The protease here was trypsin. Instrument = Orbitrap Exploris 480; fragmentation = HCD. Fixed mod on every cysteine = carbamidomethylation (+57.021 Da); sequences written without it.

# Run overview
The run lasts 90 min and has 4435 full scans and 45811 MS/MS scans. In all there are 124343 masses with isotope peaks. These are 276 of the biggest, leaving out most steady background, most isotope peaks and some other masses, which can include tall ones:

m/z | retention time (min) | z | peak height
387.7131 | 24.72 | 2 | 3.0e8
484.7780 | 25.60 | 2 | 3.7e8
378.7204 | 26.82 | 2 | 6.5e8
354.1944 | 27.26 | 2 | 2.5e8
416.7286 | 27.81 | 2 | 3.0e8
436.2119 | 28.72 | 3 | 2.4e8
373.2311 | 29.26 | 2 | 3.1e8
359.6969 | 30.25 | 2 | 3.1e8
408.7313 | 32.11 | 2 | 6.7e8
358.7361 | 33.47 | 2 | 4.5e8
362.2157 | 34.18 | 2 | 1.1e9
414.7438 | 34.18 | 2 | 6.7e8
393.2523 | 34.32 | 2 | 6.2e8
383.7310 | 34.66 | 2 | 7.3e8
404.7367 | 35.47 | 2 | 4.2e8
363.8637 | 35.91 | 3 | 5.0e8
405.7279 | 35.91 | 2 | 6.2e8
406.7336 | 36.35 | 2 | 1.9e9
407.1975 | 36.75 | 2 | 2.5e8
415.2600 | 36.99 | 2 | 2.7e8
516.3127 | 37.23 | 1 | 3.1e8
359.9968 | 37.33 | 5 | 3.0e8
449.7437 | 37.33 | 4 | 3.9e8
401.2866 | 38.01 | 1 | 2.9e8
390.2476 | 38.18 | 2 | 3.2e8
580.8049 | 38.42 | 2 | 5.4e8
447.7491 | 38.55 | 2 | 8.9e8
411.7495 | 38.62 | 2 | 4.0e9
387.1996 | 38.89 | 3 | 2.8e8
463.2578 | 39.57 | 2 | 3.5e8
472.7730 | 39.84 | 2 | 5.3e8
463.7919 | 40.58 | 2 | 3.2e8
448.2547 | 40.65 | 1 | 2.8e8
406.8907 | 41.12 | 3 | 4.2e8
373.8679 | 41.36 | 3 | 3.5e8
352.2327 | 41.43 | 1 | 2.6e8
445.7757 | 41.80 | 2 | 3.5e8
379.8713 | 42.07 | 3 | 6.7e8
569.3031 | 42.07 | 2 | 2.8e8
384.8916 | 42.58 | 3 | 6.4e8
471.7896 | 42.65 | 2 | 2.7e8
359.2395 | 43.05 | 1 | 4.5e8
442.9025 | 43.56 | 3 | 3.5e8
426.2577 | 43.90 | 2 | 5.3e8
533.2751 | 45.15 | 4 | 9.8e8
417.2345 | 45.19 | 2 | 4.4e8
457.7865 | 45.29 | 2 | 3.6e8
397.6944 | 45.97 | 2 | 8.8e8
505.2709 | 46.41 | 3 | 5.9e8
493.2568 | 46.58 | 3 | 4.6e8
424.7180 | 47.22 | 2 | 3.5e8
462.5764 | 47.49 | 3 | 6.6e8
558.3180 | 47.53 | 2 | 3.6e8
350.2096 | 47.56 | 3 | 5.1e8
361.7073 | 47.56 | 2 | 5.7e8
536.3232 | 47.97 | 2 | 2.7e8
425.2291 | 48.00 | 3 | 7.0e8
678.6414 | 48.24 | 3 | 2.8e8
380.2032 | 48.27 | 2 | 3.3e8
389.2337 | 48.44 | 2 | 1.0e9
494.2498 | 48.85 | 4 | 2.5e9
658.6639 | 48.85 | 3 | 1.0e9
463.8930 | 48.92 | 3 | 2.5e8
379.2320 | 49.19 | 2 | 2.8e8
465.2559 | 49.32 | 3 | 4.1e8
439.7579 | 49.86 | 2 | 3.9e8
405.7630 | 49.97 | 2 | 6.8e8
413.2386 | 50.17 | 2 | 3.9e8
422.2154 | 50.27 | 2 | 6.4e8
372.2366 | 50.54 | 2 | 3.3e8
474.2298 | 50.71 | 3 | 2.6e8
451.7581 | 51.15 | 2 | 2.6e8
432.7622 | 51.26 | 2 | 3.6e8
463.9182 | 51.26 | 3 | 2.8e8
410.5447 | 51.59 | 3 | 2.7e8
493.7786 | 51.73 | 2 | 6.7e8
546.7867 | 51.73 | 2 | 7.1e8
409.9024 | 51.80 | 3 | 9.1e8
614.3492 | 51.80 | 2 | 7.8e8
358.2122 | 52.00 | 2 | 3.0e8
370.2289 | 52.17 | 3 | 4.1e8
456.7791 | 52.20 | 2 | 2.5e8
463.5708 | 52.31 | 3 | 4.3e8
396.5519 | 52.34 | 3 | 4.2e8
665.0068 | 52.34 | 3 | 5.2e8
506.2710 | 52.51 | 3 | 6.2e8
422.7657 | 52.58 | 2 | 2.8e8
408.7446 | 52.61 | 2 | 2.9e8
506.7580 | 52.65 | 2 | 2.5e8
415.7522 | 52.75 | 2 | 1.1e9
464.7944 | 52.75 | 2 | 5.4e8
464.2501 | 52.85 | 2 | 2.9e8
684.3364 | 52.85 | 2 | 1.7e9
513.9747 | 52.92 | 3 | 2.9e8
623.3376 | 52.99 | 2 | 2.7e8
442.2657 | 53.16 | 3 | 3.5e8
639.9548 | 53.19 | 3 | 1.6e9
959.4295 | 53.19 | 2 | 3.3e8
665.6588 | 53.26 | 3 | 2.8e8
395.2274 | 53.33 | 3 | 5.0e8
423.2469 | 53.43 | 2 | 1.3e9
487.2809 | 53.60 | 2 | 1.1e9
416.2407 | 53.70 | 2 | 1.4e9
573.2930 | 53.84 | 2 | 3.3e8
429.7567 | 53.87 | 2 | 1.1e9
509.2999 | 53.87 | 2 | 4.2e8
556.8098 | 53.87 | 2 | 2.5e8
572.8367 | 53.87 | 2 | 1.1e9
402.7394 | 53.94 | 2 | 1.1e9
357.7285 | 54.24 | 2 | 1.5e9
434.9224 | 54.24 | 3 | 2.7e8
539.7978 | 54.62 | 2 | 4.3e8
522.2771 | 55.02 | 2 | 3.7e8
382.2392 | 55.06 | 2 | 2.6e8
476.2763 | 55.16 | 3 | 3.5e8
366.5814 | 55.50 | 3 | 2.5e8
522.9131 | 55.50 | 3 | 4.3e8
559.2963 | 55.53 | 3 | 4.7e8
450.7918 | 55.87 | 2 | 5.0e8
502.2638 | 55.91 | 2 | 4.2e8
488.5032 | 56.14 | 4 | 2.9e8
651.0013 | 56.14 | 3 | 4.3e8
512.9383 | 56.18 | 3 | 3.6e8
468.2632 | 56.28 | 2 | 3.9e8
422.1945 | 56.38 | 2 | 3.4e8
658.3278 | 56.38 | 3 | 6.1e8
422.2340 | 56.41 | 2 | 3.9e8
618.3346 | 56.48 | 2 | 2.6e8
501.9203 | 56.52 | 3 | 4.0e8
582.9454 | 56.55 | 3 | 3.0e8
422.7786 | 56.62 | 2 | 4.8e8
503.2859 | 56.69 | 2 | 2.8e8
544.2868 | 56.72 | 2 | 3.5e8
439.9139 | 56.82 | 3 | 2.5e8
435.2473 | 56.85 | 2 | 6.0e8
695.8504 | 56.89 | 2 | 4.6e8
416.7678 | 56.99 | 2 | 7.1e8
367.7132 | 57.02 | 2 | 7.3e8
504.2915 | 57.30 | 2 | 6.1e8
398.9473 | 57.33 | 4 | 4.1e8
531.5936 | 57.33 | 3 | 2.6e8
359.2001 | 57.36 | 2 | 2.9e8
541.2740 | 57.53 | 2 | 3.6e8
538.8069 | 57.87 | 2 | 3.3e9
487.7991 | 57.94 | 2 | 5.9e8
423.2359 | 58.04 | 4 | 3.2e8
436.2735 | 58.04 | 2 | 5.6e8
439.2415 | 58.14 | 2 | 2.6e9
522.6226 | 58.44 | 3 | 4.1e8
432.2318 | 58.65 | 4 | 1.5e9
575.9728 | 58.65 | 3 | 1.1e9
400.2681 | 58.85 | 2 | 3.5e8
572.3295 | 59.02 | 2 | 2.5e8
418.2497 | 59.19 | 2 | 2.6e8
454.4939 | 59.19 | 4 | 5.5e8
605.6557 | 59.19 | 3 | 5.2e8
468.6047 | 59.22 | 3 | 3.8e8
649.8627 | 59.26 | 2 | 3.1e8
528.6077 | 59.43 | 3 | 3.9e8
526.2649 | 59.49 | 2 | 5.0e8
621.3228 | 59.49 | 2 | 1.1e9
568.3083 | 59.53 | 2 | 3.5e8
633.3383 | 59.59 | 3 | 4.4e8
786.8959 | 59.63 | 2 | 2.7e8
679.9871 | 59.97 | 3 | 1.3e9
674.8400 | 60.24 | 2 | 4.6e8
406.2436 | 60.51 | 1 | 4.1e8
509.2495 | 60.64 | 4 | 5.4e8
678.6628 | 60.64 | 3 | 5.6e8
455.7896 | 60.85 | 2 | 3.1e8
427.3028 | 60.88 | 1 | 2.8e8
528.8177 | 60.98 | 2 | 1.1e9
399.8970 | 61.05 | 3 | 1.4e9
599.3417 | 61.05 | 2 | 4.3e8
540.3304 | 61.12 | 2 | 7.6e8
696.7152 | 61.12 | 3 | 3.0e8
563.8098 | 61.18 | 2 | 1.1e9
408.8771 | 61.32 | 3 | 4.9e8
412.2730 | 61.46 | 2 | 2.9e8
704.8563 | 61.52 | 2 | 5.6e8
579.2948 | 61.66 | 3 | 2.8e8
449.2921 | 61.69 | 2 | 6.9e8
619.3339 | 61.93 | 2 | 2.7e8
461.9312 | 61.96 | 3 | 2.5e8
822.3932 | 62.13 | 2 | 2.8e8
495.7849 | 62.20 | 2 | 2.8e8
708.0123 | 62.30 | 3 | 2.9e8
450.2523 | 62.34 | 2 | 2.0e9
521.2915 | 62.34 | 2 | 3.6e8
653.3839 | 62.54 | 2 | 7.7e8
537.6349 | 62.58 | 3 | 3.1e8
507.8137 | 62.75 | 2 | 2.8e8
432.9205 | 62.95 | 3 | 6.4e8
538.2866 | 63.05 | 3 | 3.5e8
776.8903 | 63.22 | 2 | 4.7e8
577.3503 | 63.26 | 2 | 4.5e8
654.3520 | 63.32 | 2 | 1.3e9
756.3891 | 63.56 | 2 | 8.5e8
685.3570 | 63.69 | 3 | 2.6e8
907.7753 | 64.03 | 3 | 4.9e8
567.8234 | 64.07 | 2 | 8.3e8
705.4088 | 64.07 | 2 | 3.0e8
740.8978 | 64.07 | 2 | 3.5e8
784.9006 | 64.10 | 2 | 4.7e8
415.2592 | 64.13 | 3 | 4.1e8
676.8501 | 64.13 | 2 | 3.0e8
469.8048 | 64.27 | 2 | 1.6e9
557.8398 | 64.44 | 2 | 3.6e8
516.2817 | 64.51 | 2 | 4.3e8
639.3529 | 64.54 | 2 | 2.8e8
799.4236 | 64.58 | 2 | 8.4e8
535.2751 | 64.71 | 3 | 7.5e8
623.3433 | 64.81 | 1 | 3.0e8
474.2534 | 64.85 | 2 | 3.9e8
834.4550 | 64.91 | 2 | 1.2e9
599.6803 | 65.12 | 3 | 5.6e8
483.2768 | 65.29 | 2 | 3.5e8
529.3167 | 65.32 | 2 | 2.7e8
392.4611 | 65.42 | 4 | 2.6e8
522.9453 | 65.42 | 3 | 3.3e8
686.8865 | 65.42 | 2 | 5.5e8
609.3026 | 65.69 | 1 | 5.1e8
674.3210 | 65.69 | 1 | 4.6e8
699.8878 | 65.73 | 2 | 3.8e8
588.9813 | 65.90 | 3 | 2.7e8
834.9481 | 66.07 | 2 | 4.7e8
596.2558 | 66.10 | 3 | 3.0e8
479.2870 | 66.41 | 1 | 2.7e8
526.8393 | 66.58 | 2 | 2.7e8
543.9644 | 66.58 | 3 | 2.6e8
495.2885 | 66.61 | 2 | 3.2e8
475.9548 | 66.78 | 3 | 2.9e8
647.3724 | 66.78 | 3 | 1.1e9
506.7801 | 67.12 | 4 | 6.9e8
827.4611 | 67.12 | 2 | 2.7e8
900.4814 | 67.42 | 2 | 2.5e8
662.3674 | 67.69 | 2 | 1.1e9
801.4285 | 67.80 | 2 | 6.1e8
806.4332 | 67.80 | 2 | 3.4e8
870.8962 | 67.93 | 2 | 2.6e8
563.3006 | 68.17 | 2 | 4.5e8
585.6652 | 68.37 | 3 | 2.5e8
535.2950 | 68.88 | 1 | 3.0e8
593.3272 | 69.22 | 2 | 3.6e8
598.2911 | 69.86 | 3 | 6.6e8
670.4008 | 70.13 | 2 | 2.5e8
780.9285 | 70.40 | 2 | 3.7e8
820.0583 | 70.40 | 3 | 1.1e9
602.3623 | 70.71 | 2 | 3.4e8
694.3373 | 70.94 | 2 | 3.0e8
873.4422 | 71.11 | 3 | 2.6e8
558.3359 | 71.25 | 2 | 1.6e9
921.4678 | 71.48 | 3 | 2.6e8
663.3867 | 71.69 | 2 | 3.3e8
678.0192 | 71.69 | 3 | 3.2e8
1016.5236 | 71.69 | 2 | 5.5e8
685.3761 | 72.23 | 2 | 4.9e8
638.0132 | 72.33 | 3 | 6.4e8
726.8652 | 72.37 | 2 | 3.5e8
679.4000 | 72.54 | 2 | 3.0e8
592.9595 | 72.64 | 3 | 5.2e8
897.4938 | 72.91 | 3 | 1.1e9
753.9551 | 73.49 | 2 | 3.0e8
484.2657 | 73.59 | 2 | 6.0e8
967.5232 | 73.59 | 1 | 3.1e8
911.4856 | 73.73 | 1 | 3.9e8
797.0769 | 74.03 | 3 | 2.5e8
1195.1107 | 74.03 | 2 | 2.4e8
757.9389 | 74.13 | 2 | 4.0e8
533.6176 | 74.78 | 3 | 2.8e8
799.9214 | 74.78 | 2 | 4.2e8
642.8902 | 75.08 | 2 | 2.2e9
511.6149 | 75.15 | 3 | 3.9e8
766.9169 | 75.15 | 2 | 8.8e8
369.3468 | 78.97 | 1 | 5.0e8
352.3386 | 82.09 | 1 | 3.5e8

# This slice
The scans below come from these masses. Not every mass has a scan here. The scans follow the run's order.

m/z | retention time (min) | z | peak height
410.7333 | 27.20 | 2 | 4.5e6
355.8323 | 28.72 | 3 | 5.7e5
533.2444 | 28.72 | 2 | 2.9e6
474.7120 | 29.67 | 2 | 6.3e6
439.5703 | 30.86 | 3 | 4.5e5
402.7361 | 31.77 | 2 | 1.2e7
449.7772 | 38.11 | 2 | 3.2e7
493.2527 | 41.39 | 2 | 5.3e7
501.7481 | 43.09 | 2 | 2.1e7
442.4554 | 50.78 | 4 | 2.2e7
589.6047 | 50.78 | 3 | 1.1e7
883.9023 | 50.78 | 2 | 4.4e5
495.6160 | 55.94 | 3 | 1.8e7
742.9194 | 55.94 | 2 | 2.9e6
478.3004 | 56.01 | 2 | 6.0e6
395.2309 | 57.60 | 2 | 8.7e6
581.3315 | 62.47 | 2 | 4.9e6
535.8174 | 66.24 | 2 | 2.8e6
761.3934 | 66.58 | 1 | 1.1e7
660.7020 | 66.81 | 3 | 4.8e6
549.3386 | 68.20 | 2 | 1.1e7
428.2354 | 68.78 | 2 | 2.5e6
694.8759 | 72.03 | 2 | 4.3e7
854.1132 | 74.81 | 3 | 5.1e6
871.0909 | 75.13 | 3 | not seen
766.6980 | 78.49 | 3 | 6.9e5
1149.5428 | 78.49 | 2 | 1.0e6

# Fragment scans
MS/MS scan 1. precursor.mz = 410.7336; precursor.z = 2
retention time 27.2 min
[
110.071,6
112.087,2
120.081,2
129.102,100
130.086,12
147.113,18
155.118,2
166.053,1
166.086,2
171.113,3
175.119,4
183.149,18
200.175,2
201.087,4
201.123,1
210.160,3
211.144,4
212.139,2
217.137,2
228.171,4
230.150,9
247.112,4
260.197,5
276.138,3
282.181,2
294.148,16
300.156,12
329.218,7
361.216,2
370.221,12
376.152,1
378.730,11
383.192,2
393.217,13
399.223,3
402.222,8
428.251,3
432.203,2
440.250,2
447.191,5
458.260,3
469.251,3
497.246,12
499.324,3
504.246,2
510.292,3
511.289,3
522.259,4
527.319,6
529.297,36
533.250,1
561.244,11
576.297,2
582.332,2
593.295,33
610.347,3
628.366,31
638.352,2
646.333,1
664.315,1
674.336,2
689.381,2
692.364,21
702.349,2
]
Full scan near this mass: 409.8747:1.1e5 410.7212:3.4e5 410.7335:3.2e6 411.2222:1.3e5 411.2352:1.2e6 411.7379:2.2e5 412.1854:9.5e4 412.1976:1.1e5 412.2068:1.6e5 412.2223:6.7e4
Leading candidate: KVAEVM(+15.99)K, almost certain, 99%
Peak identities: y1 = 147.113, y2 = 294.148, y3 = 393.217, y4 = 522.259, y5 = 593.295, y6 = 692.364, b2 = 228.171, b4 = 428.251, b5 = 527.319, y1-H2O = 129.102, y1-NH3 = 130.086, y2-CH4SO = 230.150, y2-H2O = 276.138, y3-CH4SO = 329.218, y4-CH4SO = 458.260, y4-H2O = 504.246, y5-CH4SO = 529.297, y6-CH4SO = 628.366, b2-H2O = 210.160, b2-NH3 = 211.144, b3-NH3 = 282.181, b5-NH3 = 510.292, a2 = 200.175, a5 = 499.324, precursor-NH3²⁺ = 402.222, internal VAE = 300.156, internal EVM(+15.99) = 376.152, internal VAEV = 399.223, internal AEVM(+15.99) = 447.191

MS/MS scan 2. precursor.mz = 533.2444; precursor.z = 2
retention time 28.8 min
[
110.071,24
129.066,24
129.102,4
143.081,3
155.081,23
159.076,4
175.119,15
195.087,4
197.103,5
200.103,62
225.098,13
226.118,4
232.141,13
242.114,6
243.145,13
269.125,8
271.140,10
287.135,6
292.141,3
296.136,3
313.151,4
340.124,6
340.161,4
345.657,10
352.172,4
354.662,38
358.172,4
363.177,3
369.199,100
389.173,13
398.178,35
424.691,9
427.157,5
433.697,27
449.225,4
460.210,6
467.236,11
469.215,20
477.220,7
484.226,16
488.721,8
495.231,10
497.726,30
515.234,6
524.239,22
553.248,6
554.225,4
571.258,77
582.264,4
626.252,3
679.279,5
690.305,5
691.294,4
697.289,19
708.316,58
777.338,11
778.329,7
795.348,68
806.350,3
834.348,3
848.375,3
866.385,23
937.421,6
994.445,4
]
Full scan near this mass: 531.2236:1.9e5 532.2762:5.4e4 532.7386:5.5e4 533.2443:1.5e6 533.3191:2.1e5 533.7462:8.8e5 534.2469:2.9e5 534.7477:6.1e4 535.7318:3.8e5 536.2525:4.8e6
Leading candidate: AGAASHSDHGR, almost certain, 99%
Peak identities: y1 = 175.119, y2 = 232.141, y3 = 369.199, y4 = 484.226, y5 = 571.258, y6 = 708.316, y6²⁺ = 354.662, y7 = 795.348, y7²⁺ = 398.178, y8 = 866.385, y8²⁺ = 433.697, y9 = 937.421, y9²⁺ = 469.215, y10 = 994.445, y10²⁺ = 497.726, b2 = 129.066, b3 = 200.103, b4 = 271.140, b5 = 358.172, b6 = 495.231, b7 = 582.264, b8 = 697.289, b9 = 834.348, y3-NH3 = 352.172, y5-H2O = 553.248, y6-H2O = 690.305, y6-NH3 = 691.294, y6-H2O²⁺ = 345.657, y7-H2O = 777.338, y7-NH3 = 778.329, y7-H2O²⁺ = 389.173, y8-H2O = 848.375, y8-H2O²⁺ = 424.691, y9-H2O²⁺ = 460.210, y10-H2O²⁺ = 488.721, b5-H2O = 340.161, b6-H2O = 477.220, b8-H2O = 679.279, a4 = 243.145, a6 = 467.236, a9 = 806.350, precursor-H2O²⁺ = 524.239, internal AA = 143.081, internal AS = 159.076, internal HG = 195.087, internal SH-CO = 197.103, internal SH = 225.098, internal GAAS = 287.135, internal ASH = 296.136, internal HSD = 340.124, internal SHSD = 427.157, immonium H = 110.071

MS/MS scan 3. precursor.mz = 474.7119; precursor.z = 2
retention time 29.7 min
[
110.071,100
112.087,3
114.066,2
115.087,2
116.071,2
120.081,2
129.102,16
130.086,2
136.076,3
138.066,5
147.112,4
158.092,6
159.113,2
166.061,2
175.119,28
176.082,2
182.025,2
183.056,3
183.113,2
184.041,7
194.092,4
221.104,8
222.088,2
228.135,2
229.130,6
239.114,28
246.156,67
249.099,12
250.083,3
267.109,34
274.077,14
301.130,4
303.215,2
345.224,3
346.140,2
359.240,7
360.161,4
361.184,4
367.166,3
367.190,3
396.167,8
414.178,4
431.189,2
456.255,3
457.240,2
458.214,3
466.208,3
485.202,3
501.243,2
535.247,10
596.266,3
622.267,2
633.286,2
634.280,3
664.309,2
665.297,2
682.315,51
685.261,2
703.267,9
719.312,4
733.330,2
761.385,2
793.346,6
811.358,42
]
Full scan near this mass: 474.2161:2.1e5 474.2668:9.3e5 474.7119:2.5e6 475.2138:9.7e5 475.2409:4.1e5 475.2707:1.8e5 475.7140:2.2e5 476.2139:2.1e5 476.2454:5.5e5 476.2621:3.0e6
Leading candidate: HEFSSDAR, almost certain, 99%
Peak identities: y1 = 175.119, y2 = 246.156, y3 = 361.184, y5 = 535.247, y6 = 682.315, y7 = 811.358, b2 = 267.109, b3 = 414.178, b6 = 703.267, y1-NH3 = 158.092, y2-NH3 = 229.130, y4-NH3 = 431.189, y6-H2O = 664.309, y7-H2O = 793.346, b2-H2O = 249.099, b3-H2O = 396.167, b6-H2O = 685.261, a2 = 239.114, immonium H = 110.071, immonium R-NH3 = 112.087, immonium F = 120.081

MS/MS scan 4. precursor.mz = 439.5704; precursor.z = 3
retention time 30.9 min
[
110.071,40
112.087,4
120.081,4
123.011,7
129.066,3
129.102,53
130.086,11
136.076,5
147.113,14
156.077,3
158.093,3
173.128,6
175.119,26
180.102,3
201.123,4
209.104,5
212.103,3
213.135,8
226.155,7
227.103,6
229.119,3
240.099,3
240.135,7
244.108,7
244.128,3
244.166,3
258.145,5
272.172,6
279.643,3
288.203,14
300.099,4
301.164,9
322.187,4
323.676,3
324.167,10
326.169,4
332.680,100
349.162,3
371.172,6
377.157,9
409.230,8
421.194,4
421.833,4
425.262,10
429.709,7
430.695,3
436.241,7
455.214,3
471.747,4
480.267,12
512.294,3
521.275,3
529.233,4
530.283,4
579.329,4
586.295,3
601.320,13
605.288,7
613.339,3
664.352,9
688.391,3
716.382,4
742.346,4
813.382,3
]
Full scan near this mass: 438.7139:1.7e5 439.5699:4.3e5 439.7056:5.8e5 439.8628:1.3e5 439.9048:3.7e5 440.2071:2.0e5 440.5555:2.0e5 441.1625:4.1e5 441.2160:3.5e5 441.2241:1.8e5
Leading candidate: KEHALHPEVEK, almost certain, 99%
Peak identities: y1 = 147.113, y5 = 601.320, y5²⁺ = 301.164, y9²⁺ = 530.283, b2 = 258.145, b5 = 579.329, b6 = 716.382, b8²⁺ = 471.747, b9²⁺ = 521.275, y1-H2O = 129.102, y1-NH3 = 130.086, y4-NH3²⁺ = 244.128, y10-NH3²⁺ = 586.295, b2-H2O = 240.135, a6 = 688.391, internal HAL = 322.187, internal PEV = 326.169, internal PEVE = 455.214, immonium H = 110.071

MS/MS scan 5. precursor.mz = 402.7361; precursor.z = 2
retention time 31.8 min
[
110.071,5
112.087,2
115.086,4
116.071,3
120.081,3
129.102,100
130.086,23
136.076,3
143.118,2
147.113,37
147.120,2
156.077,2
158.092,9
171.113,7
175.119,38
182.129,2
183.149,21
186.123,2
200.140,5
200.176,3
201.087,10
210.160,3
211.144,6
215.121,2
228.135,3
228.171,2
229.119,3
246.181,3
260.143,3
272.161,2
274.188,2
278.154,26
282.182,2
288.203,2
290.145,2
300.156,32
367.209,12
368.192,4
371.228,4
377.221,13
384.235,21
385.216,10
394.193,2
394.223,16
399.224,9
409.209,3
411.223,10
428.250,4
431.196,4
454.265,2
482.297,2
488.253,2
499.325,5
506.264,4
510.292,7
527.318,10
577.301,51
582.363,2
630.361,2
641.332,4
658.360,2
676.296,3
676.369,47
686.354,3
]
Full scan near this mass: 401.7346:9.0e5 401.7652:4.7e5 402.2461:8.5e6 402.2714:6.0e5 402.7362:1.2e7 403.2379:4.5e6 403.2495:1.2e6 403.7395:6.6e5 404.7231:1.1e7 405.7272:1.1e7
Relative to scan 1, the neutral mass is about 16.00 Da lighter. Shared peaks include scan 1's b2, b4, b5 and y1. Moved by the same mass: scan 1's y2 to 278.154, y3 to 377.221, y4 to 506.264, y5 to 577.301, y6 to 676.369.
Leading candidate: KVAEVMK, almost certain, 99%
Peak identities: y1 = 147.113, y2 = 278.154, y3 = 377.221, y4 = 506.264, y5 = 577.301, y6 = 676.369, b2 = 228.171, b4 = 428.250, b5 = 527.318, b6 = 658.360, y1-H2O = 129.102, y1-NH3 = 130.086, y2-H2O = 260.143, y4-H2O = 488.253, b2-H2O = 210.160, b2-NH3 = 211.144, b3-NH3 = 282.182, b4-NH3 = 411.223, b5-NH3 = 510.292, b6-NH3 = 641.332, a2 = 200.176, a5 = 499.325, a6 = 630.361, precursor-NH3²⁺ = 394.223, internal VA-CO = 143.118, internal VA = 171.113, internal AE = 201.087, internal EV = 229.119, internal VAE = 300.156, internal VAEV = 399.224, internal AEVM = 431.196

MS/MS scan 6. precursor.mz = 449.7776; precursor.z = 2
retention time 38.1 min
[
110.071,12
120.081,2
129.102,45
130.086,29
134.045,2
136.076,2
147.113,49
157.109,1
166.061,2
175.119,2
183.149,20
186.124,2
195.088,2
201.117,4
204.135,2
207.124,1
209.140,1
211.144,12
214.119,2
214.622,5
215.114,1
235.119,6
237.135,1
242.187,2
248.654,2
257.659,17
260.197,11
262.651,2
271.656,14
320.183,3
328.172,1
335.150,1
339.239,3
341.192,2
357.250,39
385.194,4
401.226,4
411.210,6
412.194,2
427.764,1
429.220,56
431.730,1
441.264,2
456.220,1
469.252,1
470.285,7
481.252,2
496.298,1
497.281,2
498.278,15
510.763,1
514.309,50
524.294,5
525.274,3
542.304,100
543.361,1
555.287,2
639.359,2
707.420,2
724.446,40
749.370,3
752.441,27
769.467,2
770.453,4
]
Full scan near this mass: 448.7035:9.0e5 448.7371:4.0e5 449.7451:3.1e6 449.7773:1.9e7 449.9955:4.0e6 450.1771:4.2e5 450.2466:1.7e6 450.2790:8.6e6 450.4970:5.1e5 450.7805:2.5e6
Leading candidate: RGNTIPLK, highly likely, 95%
Peak identities: y1 = 147.113, y2 = 260.197, y3 = 357.250, b3 = 328.172, b4 = 429.220, b4²⁺ = 215.114, b5 = 542.304, b5²⁺ = 271.656, b6 = 639.359, b6²⁺ = 320.183, b7 = 752.441, y1-H2O = 129.102, y1-NH3 = 130.086, y2-H2O = 242.187, y3-H2O = 339.239, b4-H2O = 411.210, b4-NH3 = 412.194, b5-H2O = 524.294, b5-NH3 = 525.274, b5-H2O²⁺ = 262.651, a4 = 401.226, a5 = 514.309, a7 = 724.446, precursor-NH3²⁺ = 441.264, internal IP-CO = 183.149, internal IP = 211.144
Probable second peptide in the scan: TKPHVNVGTIGHVDHGK/4 at m/z 449.74, with y2 = 204.135, y3 = 341.192, y4 = 456.220, y5 = 555.287, y7 = 749.370

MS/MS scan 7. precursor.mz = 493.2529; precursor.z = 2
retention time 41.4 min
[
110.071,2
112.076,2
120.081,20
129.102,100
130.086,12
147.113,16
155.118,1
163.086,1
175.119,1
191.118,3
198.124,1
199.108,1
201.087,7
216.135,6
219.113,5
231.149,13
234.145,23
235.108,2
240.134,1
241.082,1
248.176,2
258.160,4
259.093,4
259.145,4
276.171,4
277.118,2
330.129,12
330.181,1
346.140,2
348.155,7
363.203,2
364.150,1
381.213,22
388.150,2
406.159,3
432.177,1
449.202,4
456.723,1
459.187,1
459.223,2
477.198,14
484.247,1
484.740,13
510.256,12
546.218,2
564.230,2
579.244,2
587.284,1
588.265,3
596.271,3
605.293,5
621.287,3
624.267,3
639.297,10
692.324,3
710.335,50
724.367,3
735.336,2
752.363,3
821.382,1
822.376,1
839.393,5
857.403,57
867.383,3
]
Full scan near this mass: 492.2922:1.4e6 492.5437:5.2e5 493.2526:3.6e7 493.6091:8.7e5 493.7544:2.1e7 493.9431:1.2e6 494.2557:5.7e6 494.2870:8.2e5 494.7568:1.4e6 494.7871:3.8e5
Leading candidate: KFAEEFSK, almost certain, 99%
Peak identities: y1 = 147.113, y2 = 234.145, y3 = 381.213, y4 = 510.256, y5 = 639.297, y6 = 710.335, y7 = 857.403, b2 = 276.171, b5 = 605.293, b6 = 752.363, b7 = 839.393, y1-H2O = 129.102, y1-NH3 = 130.086, y2-H2O = 216.135, y3-H2O = 363.203, y5-H2O = 621.287, y6-H2O = 692.324, b2-H2O = 258.160, b2-NH3 = 259.145, b3-NH3 = 330.181, b4-NH3 = 459.223, b5-H2O = 587.284, b5-NH3 = 588.265, b6-NH3 = 735.336, b7-H2O = 821.382, a2 = 248.176, a6 = 724.367, precursor-H2O²⁺ = 484.247, precursor-NH3²⁺ = 484.740, internal FA-CO = 191.118, internal AE = 201.087, internal FA = 219.113, internal FS = 235.108, internal EE-H2O = 241.082, internal EE = 259.093, internal EF = 277.118, internal AEE = 330.129, internal EFS-H2O = 346.140, internal FAE = 348.155, internal EFS = 364.150, internal EEF-H2O = 388.150, internal EEF = 406.159, internal FAEE = 477.198, immonium F = 120.081

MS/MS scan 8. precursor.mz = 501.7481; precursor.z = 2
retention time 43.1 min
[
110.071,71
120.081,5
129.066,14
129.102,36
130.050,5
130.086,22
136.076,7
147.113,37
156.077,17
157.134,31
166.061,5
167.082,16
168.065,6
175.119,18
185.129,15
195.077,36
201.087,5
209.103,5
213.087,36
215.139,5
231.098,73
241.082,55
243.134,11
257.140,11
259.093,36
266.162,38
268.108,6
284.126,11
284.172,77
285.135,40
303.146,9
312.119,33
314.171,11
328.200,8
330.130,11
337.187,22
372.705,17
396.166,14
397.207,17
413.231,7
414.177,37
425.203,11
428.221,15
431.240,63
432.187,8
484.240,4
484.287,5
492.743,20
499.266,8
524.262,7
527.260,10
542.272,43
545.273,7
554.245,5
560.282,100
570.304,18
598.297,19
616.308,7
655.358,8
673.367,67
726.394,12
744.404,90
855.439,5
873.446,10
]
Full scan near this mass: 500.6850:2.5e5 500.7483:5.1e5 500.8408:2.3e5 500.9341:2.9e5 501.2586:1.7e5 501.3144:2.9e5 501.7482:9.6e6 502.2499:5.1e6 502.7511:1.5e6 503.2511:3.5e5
Leading candidate: EEALEFHK, almost certain, 99%
Peak identities: y1 = 147.113, y2 = 284.172, y3 = 431.240, y4 = 560.282, y5 = 673.367, y5²⁺ = 337.187, y6 = 744.404, y6²⁺ = 372.705, y7 = 873.446, b2 = 259.093, b3 = 330.130, y1-H2O = 129.102, y1-NH3 = 130.086, y2-H2O = 266.162, y3-H2O = 413.231, y4-H2O = 542.272, y5-H2O = 655.358, y6-H2O = 726.394, y7-H2O = 855.439, y7-H2O²⁺ = 428.221, b2-H2O = 241.082, b3-H2O = 312.119, b4-H2O = 425.203, b5-H2O = 554.245, a2 = 231.098, precursor-H2O²⁺ = 492.743, internal AL-CO = 157.134, internal AL = 185.129, internal EA = 201.087, internal LE-CO = 215.139, internal LE = 243.134, internal FH-CO = 257.140, internal FH = 285.135, internal EAL = 314.171, internal EFH-H2O = 396.166, internal EFH = 414.177, internal LEFH = 527.260, immonium H = 110.071, immonium F = 120.081

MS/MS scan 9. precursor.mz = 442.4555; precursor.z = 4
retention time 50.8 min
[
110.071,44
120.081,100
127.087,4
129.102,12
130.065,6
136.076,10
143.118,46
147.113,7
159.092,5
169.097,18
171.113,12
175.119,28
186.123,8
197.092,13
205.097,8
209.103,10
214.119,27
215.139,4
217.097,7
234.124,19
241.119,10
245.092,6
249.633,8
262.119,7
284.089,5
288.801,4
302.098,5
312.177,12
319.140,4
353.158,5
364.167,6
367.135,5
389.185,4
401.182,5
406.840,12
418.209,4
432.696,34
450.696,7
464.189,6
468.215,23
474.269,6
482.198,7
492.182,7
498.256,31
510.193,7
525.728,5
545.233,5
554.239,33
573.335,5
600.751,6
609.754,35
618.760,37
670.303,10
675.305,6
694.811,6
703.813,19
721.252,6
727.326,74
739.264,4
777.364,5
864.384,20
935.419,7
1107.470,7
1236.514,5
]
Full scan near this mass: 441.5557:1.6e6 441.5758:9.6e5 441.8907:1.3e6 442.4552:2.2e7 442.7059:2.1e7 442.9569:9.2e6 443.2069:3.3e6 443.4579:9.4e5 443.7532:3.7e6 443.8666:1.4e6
Leading candidate: VNFGIEGDAHGGDWHR, almost certain, 99%
Peak identities: y1 = 175.119, y2 = 312.177, y3 = 498.256, y3²⁺ = 249.633, y4³⁺ = 205.097, y5 = 670.303, y6 = 727.326, y6²⁺ = 364.167, y7 = 864.384, y7²⁺ = 432.696, y7³⁺ = 288.801, y8 = 935.419, y8²⁺ = 468.215, y9²⁺ = 525.728, y10 = 1107.470, y10²⁺ = 554.239, y11 = 1236.514, y11²⁺ = 618.760, y12²⁺ = 675.305, y13²⁺ = 703.813, b2 = 214.119, b4 = 418.209, y3-NH3²⁺ = 241.119, y10-H2O²⁺ = 545.233, y11-H2O²⁺ = 609.754, y13-H2O²⁺ = 694.811, b2-NH3 = 197.092, b4-NH3 = 401.182, a2 = 186.123, internal GI-CO = 143.118, internal GI = 171.113, internal AH = 209.103, internal NF-CO = 234.124, internal NF = 262.119, internal EGD-H2O = 284.089, internal EGD = 302.098, internal NFG = 319.140, internal HGGD = 367.135, immonium H = 110.071, immonium F = 120.081, immonium W = 159.092

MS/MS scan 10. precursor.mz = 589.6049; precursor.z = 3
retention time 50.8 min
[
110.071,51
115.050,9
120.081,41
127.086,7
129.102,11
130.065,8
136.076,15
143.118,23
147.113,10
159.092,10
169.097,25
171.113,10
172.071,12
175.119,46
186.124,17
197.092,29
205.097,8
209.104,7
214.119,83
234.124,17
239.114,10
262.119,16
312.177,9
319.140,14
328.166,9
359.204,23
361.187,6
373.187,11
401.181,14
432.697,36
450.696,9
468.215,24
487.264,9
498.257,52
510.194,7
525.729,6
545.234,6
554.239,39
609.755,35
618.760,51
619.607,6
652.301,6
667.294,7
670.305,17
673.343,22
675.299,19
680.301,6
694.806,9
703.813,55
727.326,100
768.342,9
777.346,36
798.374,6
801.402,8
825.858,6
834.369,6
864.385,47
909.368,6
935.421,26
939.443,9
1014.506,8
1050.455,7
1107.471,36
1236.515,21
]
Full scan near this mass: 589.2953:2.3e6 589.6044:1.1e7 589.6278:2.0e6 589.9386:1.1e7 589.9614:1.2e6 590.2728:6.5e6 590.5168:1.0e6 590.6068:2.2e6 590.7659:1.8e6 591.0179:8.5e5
Same neutral mass as scan 9, in a different charge state and at about the same time. Shared peaks include scan 9's y8²⁺, y9²⁺, y10, y10²⁺, y11, y11²⁺, y12²⁺ and y13²⁺.
Leading candidate: VNFGIEGDAHGGDWHR, almost certain, 99%
Peak identities: y1 = 175.119, y2 = 312.177, y3 = 498.257, y5 = 670.305, y6 = 727.326, y7 = 864.385, y7²⁺ = 432.697, y8 = 935.421, y8²⁺ = 468.215, y9 = 1050.455, y9²⁺ = 525.729, y10 = 1107.471, y10²⁺ = 554.239, y11 = 1236.515, y11²⁺ = 618.760, y12²⁺ = 675.299, y13²⁺ = 703.813, y14²⁺ = 777.346, y15²⁺ = 834.369, b2 = 214.119, b3 = 361.187, y10-H2O²⁺ = 545.234, y11-H2O²⁺ = 609.755, y13-H2O²⁺ = 694.806, y14-H2O²⁺ = 768.342, y15-NH3²⁺ = 825.858, b2-NH3 = 197.092, b4-NH3 = 401.181, a2 = 186.124, internal GG = 115.050, internal GI-CO = 143.118, internal GI = 171.113, internal FG = 205.097, internal AH = 209.104, internal NF-CO = 234.124, internal NF = 262.119, internal NFG = 319.140, immonium H = 110.071, immonium F = 120.081, immonium W = 159.092

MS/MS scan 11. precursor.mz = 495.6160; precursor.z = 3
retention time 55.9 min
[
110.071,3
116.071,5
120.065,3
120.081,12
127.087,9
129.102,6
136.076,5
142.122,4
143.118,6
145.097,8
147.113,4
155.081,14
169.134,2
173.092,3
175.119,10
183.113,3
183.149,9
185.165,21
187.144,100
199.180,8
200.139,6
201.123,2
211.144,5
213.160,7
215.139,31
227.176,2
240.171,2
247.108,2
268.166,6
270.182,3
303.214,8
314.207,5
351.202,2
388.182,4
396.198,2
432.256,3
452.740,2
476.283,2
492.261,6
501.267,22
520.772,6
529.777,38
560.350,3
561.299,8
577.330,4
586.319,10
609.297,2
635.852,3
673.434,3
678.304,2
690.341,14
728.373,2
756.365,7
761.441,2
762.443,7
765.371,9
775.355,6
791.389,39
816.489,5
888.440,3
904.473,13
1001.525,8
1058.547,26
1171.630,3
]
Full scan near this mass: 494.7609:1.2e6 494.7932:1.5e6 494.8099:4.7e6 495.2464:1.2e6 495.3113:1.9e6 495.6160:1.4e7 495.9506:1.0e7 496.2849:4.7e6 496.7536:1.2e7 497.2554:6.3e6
Leading candidate: TIVLGPLTEEEKR, almost certain, 99%
Peak identities: y1 = 175.119, y2 = 303.214, y3 = 432.256, y4 = 561.299, y5 = 690.341, y6 = 791.389, y6²⁺ = 396.198, y7 = 904.473, y7²⁺ = 452.740, y8 = 1001.525, y8²⁺ = 501.267, y9 = 1058.547, y9²⁺ = 529.777, y10 = 1171.630, y10²⁺ = 586.319, y11²⁺ = 635.852, b2 = 215.139, b3 = 314.207, y8-H2O²⁺ = 492.261, y9-H2O²⁺ = 520.772, a2 = 187.144, internal GP-CO = 127.087, internal GP = 155.081, internal PL-CO = 183.149, internal IV-CO = 185.165, internal PL = 211.144, internal IV = 213.160, internal LGP = 268.166, internal VLG = 270.182

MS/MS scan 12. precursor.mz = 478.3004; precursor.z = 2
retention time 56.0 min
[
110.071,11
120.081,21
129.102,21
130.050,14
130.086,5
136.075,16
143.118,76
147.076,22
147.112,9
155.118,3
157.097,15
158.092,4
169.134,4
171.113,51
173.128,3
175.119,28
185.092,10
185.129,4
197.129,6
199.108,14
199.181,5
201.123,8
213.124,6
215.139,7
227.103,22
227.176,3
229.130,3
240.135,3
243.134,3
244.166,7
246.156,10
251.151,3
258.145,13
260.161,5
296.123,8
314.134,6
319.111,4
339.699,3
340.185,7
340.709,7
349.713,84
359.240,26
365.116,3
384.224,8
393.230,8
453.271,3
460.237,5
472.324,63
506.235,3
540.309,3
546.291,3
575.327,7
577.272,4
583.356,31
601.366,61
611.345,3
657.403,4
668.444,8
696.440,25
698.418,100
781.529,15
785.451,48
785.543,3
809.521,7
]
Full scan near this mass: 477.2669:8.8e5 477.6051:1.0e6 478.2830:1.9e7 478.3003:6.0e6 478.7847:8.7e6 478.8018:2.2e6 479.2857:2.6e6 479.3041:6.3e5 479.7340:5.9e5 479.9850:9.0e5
Leading candidate: RVVVEIIQ, about even, 60%
Peak identities: y1 = 147.076, y2 = 260.161, b5 = 583.356, b6 = 696.440, b7 = 809.521, y1-NH3 = 130.050, y2-NH3 = 243.134, a6 = 668.444, a7 = 781.529

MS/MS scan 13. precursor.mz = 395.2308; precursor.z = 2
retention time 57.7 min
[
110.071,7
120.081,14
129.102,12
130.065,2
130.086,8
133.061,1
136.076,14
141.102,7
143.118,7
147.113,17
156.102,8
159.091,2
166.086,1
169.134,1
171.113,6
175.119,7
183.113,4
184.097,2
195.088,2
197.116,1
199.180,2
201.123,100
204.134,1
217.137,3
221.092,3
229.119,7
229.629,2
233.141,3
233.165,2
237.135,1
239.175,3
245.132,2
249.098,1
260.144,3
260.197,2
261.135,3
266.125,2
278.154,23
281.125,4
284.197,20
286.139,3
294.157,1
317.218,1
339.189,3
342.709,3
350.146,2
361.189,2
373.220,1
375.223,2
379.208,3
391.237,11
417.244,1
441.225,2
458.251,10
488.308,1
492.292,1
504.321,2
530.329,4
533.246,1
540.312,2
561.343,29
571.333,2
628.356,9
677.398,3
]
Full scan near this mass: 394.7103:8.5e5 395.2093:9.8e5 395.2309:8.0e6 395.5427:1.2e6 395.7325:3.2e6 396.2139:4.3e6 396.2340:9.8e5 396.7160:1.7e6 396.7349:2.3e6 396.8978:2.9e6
Leading candidate: DIGIIMK, more likely than not, 70%
Peak identities: y1 = 147.113, y2 = 278.154, y3 = 391.237, y4 = 504.321, y5 = 561.343, b2 = 229.119, b3 = 286.139, y1-H2O = 129.102, y1-NH3 = 130.086, y2-H2O = 260.144, a2 = 201.123, internal IG-CO = 143.118, internal IG = 171.113, internal IM-CO = 217.137, internal IM = 245.132, internal IGI = 284.197

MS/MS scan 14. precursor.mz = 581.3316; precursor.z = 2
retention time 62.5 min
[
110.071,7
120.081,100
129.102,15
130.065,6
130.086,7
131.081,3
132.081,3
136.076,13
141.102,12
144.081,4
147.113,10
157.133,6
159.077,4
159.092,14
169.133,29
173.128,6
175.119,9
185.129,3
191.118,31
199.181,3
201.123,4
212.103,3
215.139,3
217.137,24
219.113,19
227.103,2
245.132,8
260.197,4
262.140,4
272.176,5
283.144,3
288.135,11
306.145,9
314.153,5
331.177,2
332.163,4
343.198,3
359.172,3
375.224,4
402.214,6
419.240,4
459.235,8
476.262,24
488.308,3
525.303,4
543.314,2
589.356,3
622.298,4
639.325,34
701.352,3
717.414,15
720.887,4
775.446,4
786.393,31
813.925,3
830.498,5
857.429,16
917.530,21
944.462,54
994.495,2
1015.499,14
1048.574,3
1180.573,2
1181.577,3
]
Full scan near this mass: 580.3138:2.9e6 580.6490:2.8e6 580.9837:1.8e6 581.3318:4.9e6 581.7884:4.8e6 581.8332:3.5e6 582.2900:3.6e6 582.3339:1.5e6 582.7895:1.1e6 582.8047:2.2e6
Leading candidate: LMSLGATLIDK, almost certain, 99%
Peak identities: y1 = 147.113, y2 = 262.140, y3 = 375.224, y4 = 488.308, y5 = 589.356, y7 = 717.414, y8 = 830.498, y9 = 917.530, y10 = 1048.574, b2 = 245.132, b3 = 332.163, y1-H2O = 129.102, y1-NH3 = 130.086, b3-H2O = 314.153, a2 = 217.137
Probable second peptide in the scan: FASAFYGPFR/2 at m/z 581.79, with y1 = 175.119, b2 = 219.113, b3 = 306.145, y3 = 419.240, y4 = 476.262, y5 = 639.325, y6 = 786.393, y7 = 857.429, y8 = 944.462, y9 = 1015.499

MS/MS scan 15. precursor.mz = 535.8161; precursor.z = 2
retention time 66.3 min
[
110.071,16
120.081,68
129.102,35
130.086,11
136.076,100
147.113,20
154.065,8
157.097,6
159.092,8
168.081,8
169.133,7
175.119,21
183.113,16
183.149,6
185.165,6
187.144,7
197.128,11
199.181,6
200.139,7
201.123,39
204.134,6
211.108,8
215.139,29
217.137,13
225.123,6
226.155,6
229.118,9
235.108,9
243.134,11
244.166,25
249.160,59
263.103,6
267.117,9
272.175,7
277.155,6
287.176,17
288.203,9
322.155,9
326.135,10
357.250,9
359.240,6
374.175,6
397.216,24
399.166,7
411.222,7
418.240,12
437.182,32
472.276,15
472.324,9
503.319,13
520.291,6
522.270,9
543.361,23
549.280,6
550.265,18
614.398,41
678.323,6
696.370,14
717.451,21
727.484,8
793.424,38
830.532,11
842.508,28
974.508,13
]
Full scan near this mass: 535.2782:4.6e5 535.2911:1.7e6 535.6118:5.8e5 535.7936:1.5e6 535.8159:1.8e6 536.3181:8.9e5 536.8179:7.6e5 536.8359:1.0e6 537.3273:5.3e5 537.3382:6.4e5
Leading candidate: EVDIAAIIAR, almost certain, 98%
Peak identities: y1 = 175.119, y3 = 359.240, y4 = 472.324, y5 = 543.361, y6 = 614.398, y7 = 727.484, y8 = 842.508, b2 = 229.118, b2-H2O = 211.108, b3-H2O = 326.135, a2 = 201.123

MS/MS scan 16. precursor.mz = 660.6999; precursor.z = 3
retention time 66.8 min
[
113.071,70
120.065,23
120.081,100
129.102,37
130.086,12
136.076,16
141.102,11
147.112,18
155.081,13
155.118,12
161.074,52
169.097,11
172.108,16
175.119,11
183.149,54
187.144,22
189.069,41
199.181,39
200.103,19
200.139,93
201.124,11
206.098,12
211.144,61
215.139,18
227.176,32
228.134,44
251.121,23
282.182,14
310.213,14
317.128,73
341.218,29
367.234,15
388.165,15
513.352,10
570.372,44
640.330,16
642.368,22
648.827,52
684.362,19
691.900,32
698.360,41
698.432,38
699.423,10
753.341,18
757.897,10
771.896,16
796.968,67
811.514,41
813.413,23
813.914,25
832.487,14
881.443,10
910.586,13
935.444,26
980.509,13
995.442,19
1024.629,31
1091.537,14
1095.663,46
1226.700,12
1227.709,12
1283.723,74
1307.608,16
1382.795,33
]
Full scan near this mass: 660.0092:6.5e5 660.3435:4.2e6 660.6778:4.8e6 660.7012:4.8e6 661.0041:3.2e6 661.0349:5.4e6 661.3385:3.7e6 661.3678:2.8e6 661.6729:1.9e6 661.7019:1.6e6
Leading candidate: GMQAPLVGMANVLQGPIRK, almost certain, 99%
Peak identities: y1 = 147.112, y4 = 513.352, y5 = 570.372, y6 = 698.432, y7 = 811.514, y8 = 910.586, y9 = 1024.629, y10 = 1095.663, y11 = 1226.700, y12 = 1283.723, y12²⁺ = 642.368, y13 = 1382.795, y13²⁺ = 691.900, y15²⁺ = 796.968, y16²⁺ = 832.487, b2 = 189.069, b3 = 317.128, b4 = 388.165, y1-H2O = 129.102, y1-NH3 = 130.086, y3-NH3²⁺ = 200.139, a2 = 161.074, internal AP-CO = 141.102, internal GP = 155.081, internal AP = 169.097, internal QA-CO = 172.108, internal PL-CO = 183.149, internal QA = 200.103, internal PL = 211.144, internal APL = 282.182, internal PLV = 310.213, internal VLQ = 341.218, internal PLVG = 367.234, y11 13C = 1227.709

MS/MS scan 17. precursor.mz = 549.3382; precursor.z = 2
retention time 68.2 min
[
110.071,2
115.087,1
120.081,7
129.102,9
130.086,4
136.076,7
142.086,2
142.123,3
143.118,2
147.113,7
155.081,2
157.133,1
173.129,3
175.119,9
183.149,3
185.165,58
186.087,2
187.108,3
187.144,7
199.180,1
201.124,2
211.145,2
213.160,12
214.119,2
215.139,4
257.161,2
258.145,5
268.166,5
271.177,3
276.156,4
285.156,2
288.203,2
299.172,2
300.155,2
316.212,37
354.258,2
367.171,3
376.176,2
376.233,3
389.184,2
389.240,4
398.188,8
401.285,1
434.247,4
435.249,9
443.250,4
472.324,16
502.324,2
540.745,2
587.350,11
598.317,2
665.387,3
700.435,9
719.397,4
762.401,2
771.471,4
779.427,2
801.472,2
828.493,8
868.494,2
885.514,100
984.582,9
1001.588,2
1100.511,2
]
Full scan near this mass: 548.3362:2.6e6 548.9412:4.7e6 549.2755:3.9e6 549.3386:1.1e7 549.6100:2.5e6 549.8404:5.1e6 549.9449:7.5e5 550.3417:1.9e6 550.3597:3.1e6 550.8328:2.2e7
Leading candidate: LVGGALDALLR, almost certain, 99%
Peak identities: y1 = 175.119, y2 = 288.203, y3 = 401.285, y4 = 472.324, y5 = 587.350, y6 = 700.435, y7 = 771.471, y8 = 828.493, y9 = 885.514, y10 = 984.582, b2 = 213.160, y2-NH3 = 271.177, y9-NH3 = 868.494, a2 = 185.165, internal GGA = 186.087, internal VGG = 214.119, internal VGGA = 285.156, internal GGAL = 299.172, internal ALD = 300.155

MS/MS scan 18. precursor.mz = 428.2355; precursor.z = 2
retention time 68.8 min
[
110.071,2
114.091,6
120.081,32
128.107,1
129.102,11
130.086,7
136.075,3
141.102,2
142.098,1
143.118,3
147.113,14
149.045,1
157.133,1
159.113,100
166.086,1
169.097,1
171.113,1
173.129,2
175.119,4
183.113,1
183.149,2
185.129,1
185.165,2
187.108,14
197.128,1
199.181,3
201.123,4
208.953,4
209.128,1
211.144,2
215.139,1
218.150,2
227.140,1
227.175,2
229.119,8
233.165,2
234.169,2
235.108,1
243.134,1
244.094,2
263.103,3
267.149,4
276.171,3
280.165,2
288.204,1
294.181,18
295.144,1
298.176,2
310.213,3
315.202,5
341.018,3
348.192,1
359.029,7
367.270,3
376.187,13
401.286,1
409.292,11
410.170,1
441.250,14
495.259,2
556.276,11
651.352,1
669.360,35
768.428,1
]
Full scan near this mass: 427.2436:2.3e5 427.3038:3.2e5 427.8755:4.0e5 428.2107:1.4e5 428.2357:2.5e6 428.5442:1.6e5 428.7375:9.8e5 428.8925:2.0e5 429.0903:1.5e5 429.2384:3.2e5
Leading candidate: SVLDFFK, almost certain, 99%
Peak identities: y1 = 147.113, y2 = 294.181, y3 = 441.250, y4 = 556.276, y5 = 669.360, y6 = 768.428, b2 = 187.108, y1-H2O = 129.102, y1-NH3 = 130.086, y2-H2O = 276.171, y5-H2O = 651.352, b2-H2O = 169.097, a2 = 159.113, internal LD-CO = 201.123, internal LD = 229.119, internal DF-CO = 235.108, internal DF = 263.103, internal FF-CO = 267.149, internal FF = 295.144, internal LDF = 376.187, internal DFF = 410.170, immonium F = 120.081

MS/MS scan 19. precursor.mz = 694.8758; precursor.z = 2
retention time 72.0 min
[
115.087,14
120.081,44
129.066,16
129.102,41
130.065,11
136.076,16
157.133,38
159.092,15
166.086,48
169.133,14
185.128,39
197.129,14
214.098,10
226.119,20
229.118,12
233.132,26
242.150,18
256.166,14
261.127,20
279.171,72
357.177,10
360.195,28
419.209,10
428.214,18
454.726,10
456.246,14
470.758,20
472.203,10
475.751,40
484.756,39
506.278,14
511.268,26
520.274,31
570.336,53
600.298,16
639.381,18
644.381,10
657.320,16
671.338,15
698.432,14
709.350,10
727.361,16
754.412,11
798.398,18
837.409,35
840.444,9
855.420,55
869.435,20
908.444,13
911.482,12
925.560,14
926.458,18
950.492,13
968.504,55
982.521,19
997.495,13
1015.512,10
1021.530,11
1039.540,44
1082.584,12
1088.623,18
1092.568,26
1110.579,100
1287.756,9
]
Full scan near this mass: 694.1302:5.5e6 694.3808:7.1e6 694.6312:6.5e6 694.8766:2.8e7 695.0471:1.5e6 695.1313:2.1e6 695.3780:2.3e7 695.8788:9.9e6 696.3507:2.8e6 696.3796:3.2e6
Leading candidate: GALDDKGPTLAALF, almost certain, 99%
Peak identities: y1 = 166.086, y2 = 279.171, b2 = 129.066, b3 = 242.150, b4 = 357.177, b5 = 472.203, b6 = 600.298, b7 = 657.320, b9 = 855.420, b9²⁺ = 428.214, b10 = 968.504, b10²⁺ = 484.756, b11 = 1039.540, b11²⁺ = 520.274, b12 = 1110.579, b9-H2O = 837.409, b9-H2O²⁺ = 419.209, b10-H2O = 950.492, b10-H2O²⁺ = 475.751, b11-H2O = 1021.530, b11-H2O²⁺ = 511.268, b12-H2O = 1092.568, a12 = 1082.584, internal AL-CO = 157.133, internal AL = 185.128, internal LD = 229.118, internal LAA = 256.166, immonium F = 120.081

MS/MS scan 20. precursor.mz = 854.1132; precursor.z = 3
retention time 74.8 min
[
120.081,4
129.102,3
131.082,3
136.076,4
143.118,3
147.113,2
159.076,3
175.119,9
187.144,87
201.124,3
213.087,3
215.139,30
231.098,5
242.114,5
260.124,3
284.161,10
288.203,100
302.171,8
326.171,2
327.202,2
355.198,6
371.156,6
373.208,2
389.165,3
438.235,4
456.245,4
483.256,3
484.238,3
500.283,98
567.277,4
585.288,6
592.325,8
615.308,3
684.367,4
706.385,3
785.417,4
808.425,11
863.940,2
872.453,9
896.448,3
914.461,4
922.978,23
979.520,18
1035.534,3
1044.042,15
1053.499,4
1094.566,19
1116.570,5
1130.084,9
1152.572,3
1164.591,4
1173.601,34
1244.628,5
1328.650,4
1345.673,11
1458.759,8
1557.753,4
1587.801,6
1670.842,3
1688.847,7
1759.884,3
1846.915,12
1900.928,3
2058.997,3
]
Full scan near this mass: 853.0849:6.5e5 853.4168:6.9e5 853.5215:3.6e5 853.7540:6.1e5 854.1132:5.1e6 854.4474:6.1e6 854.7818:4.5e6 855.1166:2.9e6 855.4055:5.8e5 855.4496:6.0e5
Leading candidate: TLSATELTQGFLDRIEAVDPDIR, almost certain, 99%
Peak identities: y1 = 175.119, y2 = 288.203, y4 = 500.283, y5 = 615.308, y7 = 785.417, y8 = 914.461, y10²⁺ = 592.325, y12²⁺ = 706.385, y14²⁺ = 808.425, y15²⁺ = 872.453, y16²⁺ = 922.978, y17²⁺ = 979.520, y18²⁺ = 1044.042, y19²⁺ = 1094.566, y20²⁺ = 1130.084, y21²⁺ = 1173.601, b2 = 215.139, b3 = 302.171, b4 = 373.208, y4-NH3 = 483.256, y8-H2O = 896.448, y15-NH3²⁺ = 863.940, y18-NH3²⁺ = 1035.534, y21-H2O²⁺ = 1164.591, b3-H2O = 284.161, b4-H2O = 355.198, b5-H2O = 456.245, b6-H2O = 585.288, a2 = 187.144, internal SA-CO = 131.082, internal SA = 159.076, internal LS = 201.124, internal DP = 213.087, internal TE = 231.098, internal SAT-H2O = 242.114, internal SAT = 260.124, internal PDI = 326.171, internal SATE = 389.165, immonium F = 120.081

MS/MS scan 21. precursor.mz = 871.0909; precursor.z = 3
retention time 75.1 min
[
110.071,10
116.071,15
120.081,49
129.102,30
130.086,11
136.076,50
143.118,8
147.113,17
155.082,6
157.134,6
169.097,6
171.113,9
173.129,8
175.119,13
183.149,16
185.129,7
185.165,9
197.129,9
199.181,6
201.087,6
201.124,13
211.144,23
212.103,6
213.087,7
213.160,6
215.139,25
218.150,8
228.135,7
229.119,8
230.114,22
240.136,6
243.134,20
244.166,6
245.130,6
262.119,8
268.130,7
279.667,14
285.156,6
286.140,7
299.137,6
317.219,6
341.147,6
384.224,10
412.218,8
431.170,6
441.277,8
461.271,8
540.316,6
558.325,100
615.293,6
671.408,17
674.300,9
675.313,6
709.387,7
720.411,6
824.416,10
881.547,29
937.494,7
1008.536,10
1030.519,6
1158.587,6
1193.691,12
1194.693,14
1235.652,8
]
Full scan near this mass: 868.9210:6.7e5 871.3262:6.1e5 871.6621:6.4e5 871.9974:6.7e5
Leading candidate: NCGVIAPEDIEEYIALDGYSALAK, highly likely, 90%
Peak identities: y1 = 147.113, y2 = 218.150, y7 = 709.387, y8 = 824.416, y9 = 937.494, y10 = 1008.536, b4 = 431.170, b6 = 615.293, y1-H2O = 129.102, y1-NH3 = 130.086, y2-NH3 = 201.124, immonium Y = 136.076

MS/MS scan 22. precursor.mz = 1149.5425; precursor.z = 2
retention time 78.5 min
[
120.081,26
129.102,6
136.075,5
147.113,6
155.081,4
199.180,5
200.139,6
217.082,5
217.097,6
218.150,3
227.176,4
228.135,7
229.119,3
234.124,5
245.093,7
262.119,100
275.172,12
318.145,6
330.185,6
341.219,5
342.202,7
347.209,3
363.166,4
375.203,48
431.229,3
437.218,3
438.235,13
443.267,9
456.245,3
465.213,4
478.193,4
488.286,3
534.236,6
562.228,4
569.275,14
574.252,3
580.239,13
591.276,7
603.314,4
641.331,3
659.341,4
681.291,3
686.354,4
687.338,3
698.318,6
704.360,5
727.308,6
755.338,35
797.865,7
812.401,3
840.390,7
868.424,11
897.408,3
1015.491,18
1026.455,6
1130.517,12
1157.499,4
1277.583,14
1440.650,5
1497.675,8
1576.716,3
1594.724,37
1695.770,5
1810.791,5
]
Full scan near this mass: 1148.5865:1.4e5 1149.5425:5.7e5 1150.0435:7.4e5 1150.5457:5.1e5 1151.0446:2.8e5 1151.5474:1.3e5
Leading candidate: FNLLDTPGYFDFIGEMYGAK, almost certain, 99%
Peak identities: y1 = 147.113, y2 = 218.150, y3 = 275.172, y4 = 438.235, y5 = 569.275, y6 = 698.318, y7 = 755.338, y8 = 868.424, y9 = 1015.491, y10 = 1130.517, y11 = 1277.583, y12 = 1440.650, y13 = 1497.675, y14 = 1594.724, y14²⁺ = 797.865, y15 = 1695.770, y16 = 1810.791, b2 = 262.119, b3 = 375.203, b4 = 488.286, b5 = 603.314, b6 = 704.360, y1-H2O = 129.102, y2-H2O = 200.139, y6-NH3 = 681.291, y14-H2O = 1576.716, b2-NH3 = 245.093, b6-H2O = 686.354, b6-NH3 = 687.338, a2 = 234.124, a3 = 347.209, internal PG = 155.081, internal LL-CO = 199.180, internal DT = 217.082, internal LL = 227.176, internal NL = 228.135, internal LD = 229.119, internal PGY = 318.145, internal NLL = 341.219, internal LLD = 342.202, internal NLLD = 456.245, internal PGYF = 465.213, internal PGYFD = 580.239, internal PGYFDF = 727.308, immonium F = 120.081, immonium Y = 136.075

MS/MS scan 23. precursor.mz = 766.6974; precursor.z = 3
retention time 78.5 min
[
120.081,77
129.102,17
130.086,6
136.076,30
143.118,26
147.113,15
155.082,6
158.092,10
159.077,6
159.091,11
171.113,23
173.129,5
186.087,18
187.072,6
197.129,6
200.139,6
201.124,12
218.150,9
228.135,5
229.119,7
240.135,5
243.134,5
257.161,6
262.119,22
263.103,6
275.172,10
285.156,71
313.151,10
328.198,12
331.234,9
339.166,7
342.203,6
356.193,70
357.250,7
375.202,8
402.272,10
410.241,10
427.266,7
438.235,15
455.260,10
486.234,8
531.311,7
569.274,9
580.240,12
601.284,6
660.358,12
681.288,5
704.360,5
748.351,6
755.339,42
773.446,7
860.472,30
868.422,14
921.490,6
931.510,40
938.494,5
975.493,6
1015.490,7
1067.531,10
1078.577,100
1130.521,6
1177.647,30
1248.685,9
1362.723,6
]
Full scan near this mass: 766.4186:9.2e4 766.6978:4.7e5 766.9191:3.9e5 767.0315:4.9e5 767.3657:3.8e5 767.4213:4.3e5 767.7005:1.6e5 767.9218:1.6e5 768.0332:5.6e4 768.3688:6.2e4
The same neutral mass as scan 22, in a different charge state and at about the same time. Shared peaks include scan 22's y2, y3, y4, y5, y7, y8, y9 and y10.
Leading candidate: FNLLDTPGYFDFIGEMYGAK, almost certain, 99%
Peak identities: y1 = 147.113, y2 = 218.150, y3 = 275.172, y4 = 438.235, y5 = 569.274, y7 = 755.339, y8 = 868.422, y9 = 1015.490, y10 = 1130.521, b2 = 262.119, b3 = 375.202, b6 = 704.360, y1-H2O = 129.102, y1-NH3 = 130.086, y2-H2O = 200.139, y2-NH3 = 201.124, y3-H2O = 257.161, y6-NH3 = 681.288, internal LLD = 342.203, internal PGYFD = 580.240, immonium F = 120.081, immonium Y = 136.076
Probable second peptide in the scan: AVNAVFASIEEALAK/2 at m/z 766.92, with b2 = 171.113, b3 = 285.156, y3 = 331.234, b4 = 356.193, y4 = 402.272, b5 = 455.260, y5 = 531.311, y6 = 660.358, y8 = 860.472, y9 = 931.510, y10 = 1078.577, y11 = 1177.647, y12 = 1248.685, y13 = 1362.723

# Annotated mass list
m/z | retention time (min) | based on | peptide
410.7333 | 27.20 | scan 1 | KVAEVM(+15.99)K
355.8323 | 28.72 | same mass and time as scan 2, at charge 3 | AGAASHSDHGR
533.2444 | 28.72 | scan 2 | AGAASHSDHGR
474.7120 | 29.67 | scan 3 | HEFSSDAR
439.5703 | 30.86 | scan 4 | KEHALHPEVEK
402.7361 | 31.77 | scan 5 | KVAEVMK
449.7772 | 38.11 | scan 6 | RGNTIPLK
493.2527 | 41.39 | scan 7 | KFAEEFSK
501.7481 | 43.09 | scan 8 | EEALEFHK
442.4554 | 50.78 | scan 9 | VNFGIEGDAHGGDWHR
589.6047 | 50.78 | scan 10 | VNFGIEGDAHGGDWHR
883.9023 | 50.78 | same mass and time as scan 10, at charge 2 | VNFGIEGDAHGGDWHR
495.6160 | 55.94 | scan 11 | TIVLGPLTEEEKR
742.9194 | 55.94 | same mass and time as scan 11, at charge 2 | TIVLGPLTEEEKR
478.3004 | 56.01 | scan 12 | RVVVEIIQ (uncertain)
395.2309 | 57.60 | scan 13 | DIGIIMK (uncertain)
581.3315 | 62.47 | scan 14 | LMSLGATLIDK
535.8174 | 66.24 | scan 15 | EVDIAAIIAR
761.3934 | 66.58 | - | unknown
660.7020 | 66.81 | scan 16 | GMQAPLVGMANVLQGPIRK
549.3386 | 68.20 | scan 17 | LVGGALDALLR
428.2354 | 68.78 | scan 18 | SVLDFFK
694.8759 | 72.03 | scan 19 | GALDDKGPTLAALF
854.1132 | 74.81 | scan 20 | TLSATELTQGFLDRIEAVDPDIR
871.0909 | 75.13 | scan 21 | NCGVIAPEDIEEYIALDGYSALAK
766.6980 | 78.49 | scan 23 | FNLLDTPGYFDFIGEMYGAK
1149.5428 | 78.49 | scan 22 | FNLLDTPGYFDFIGEMYGAK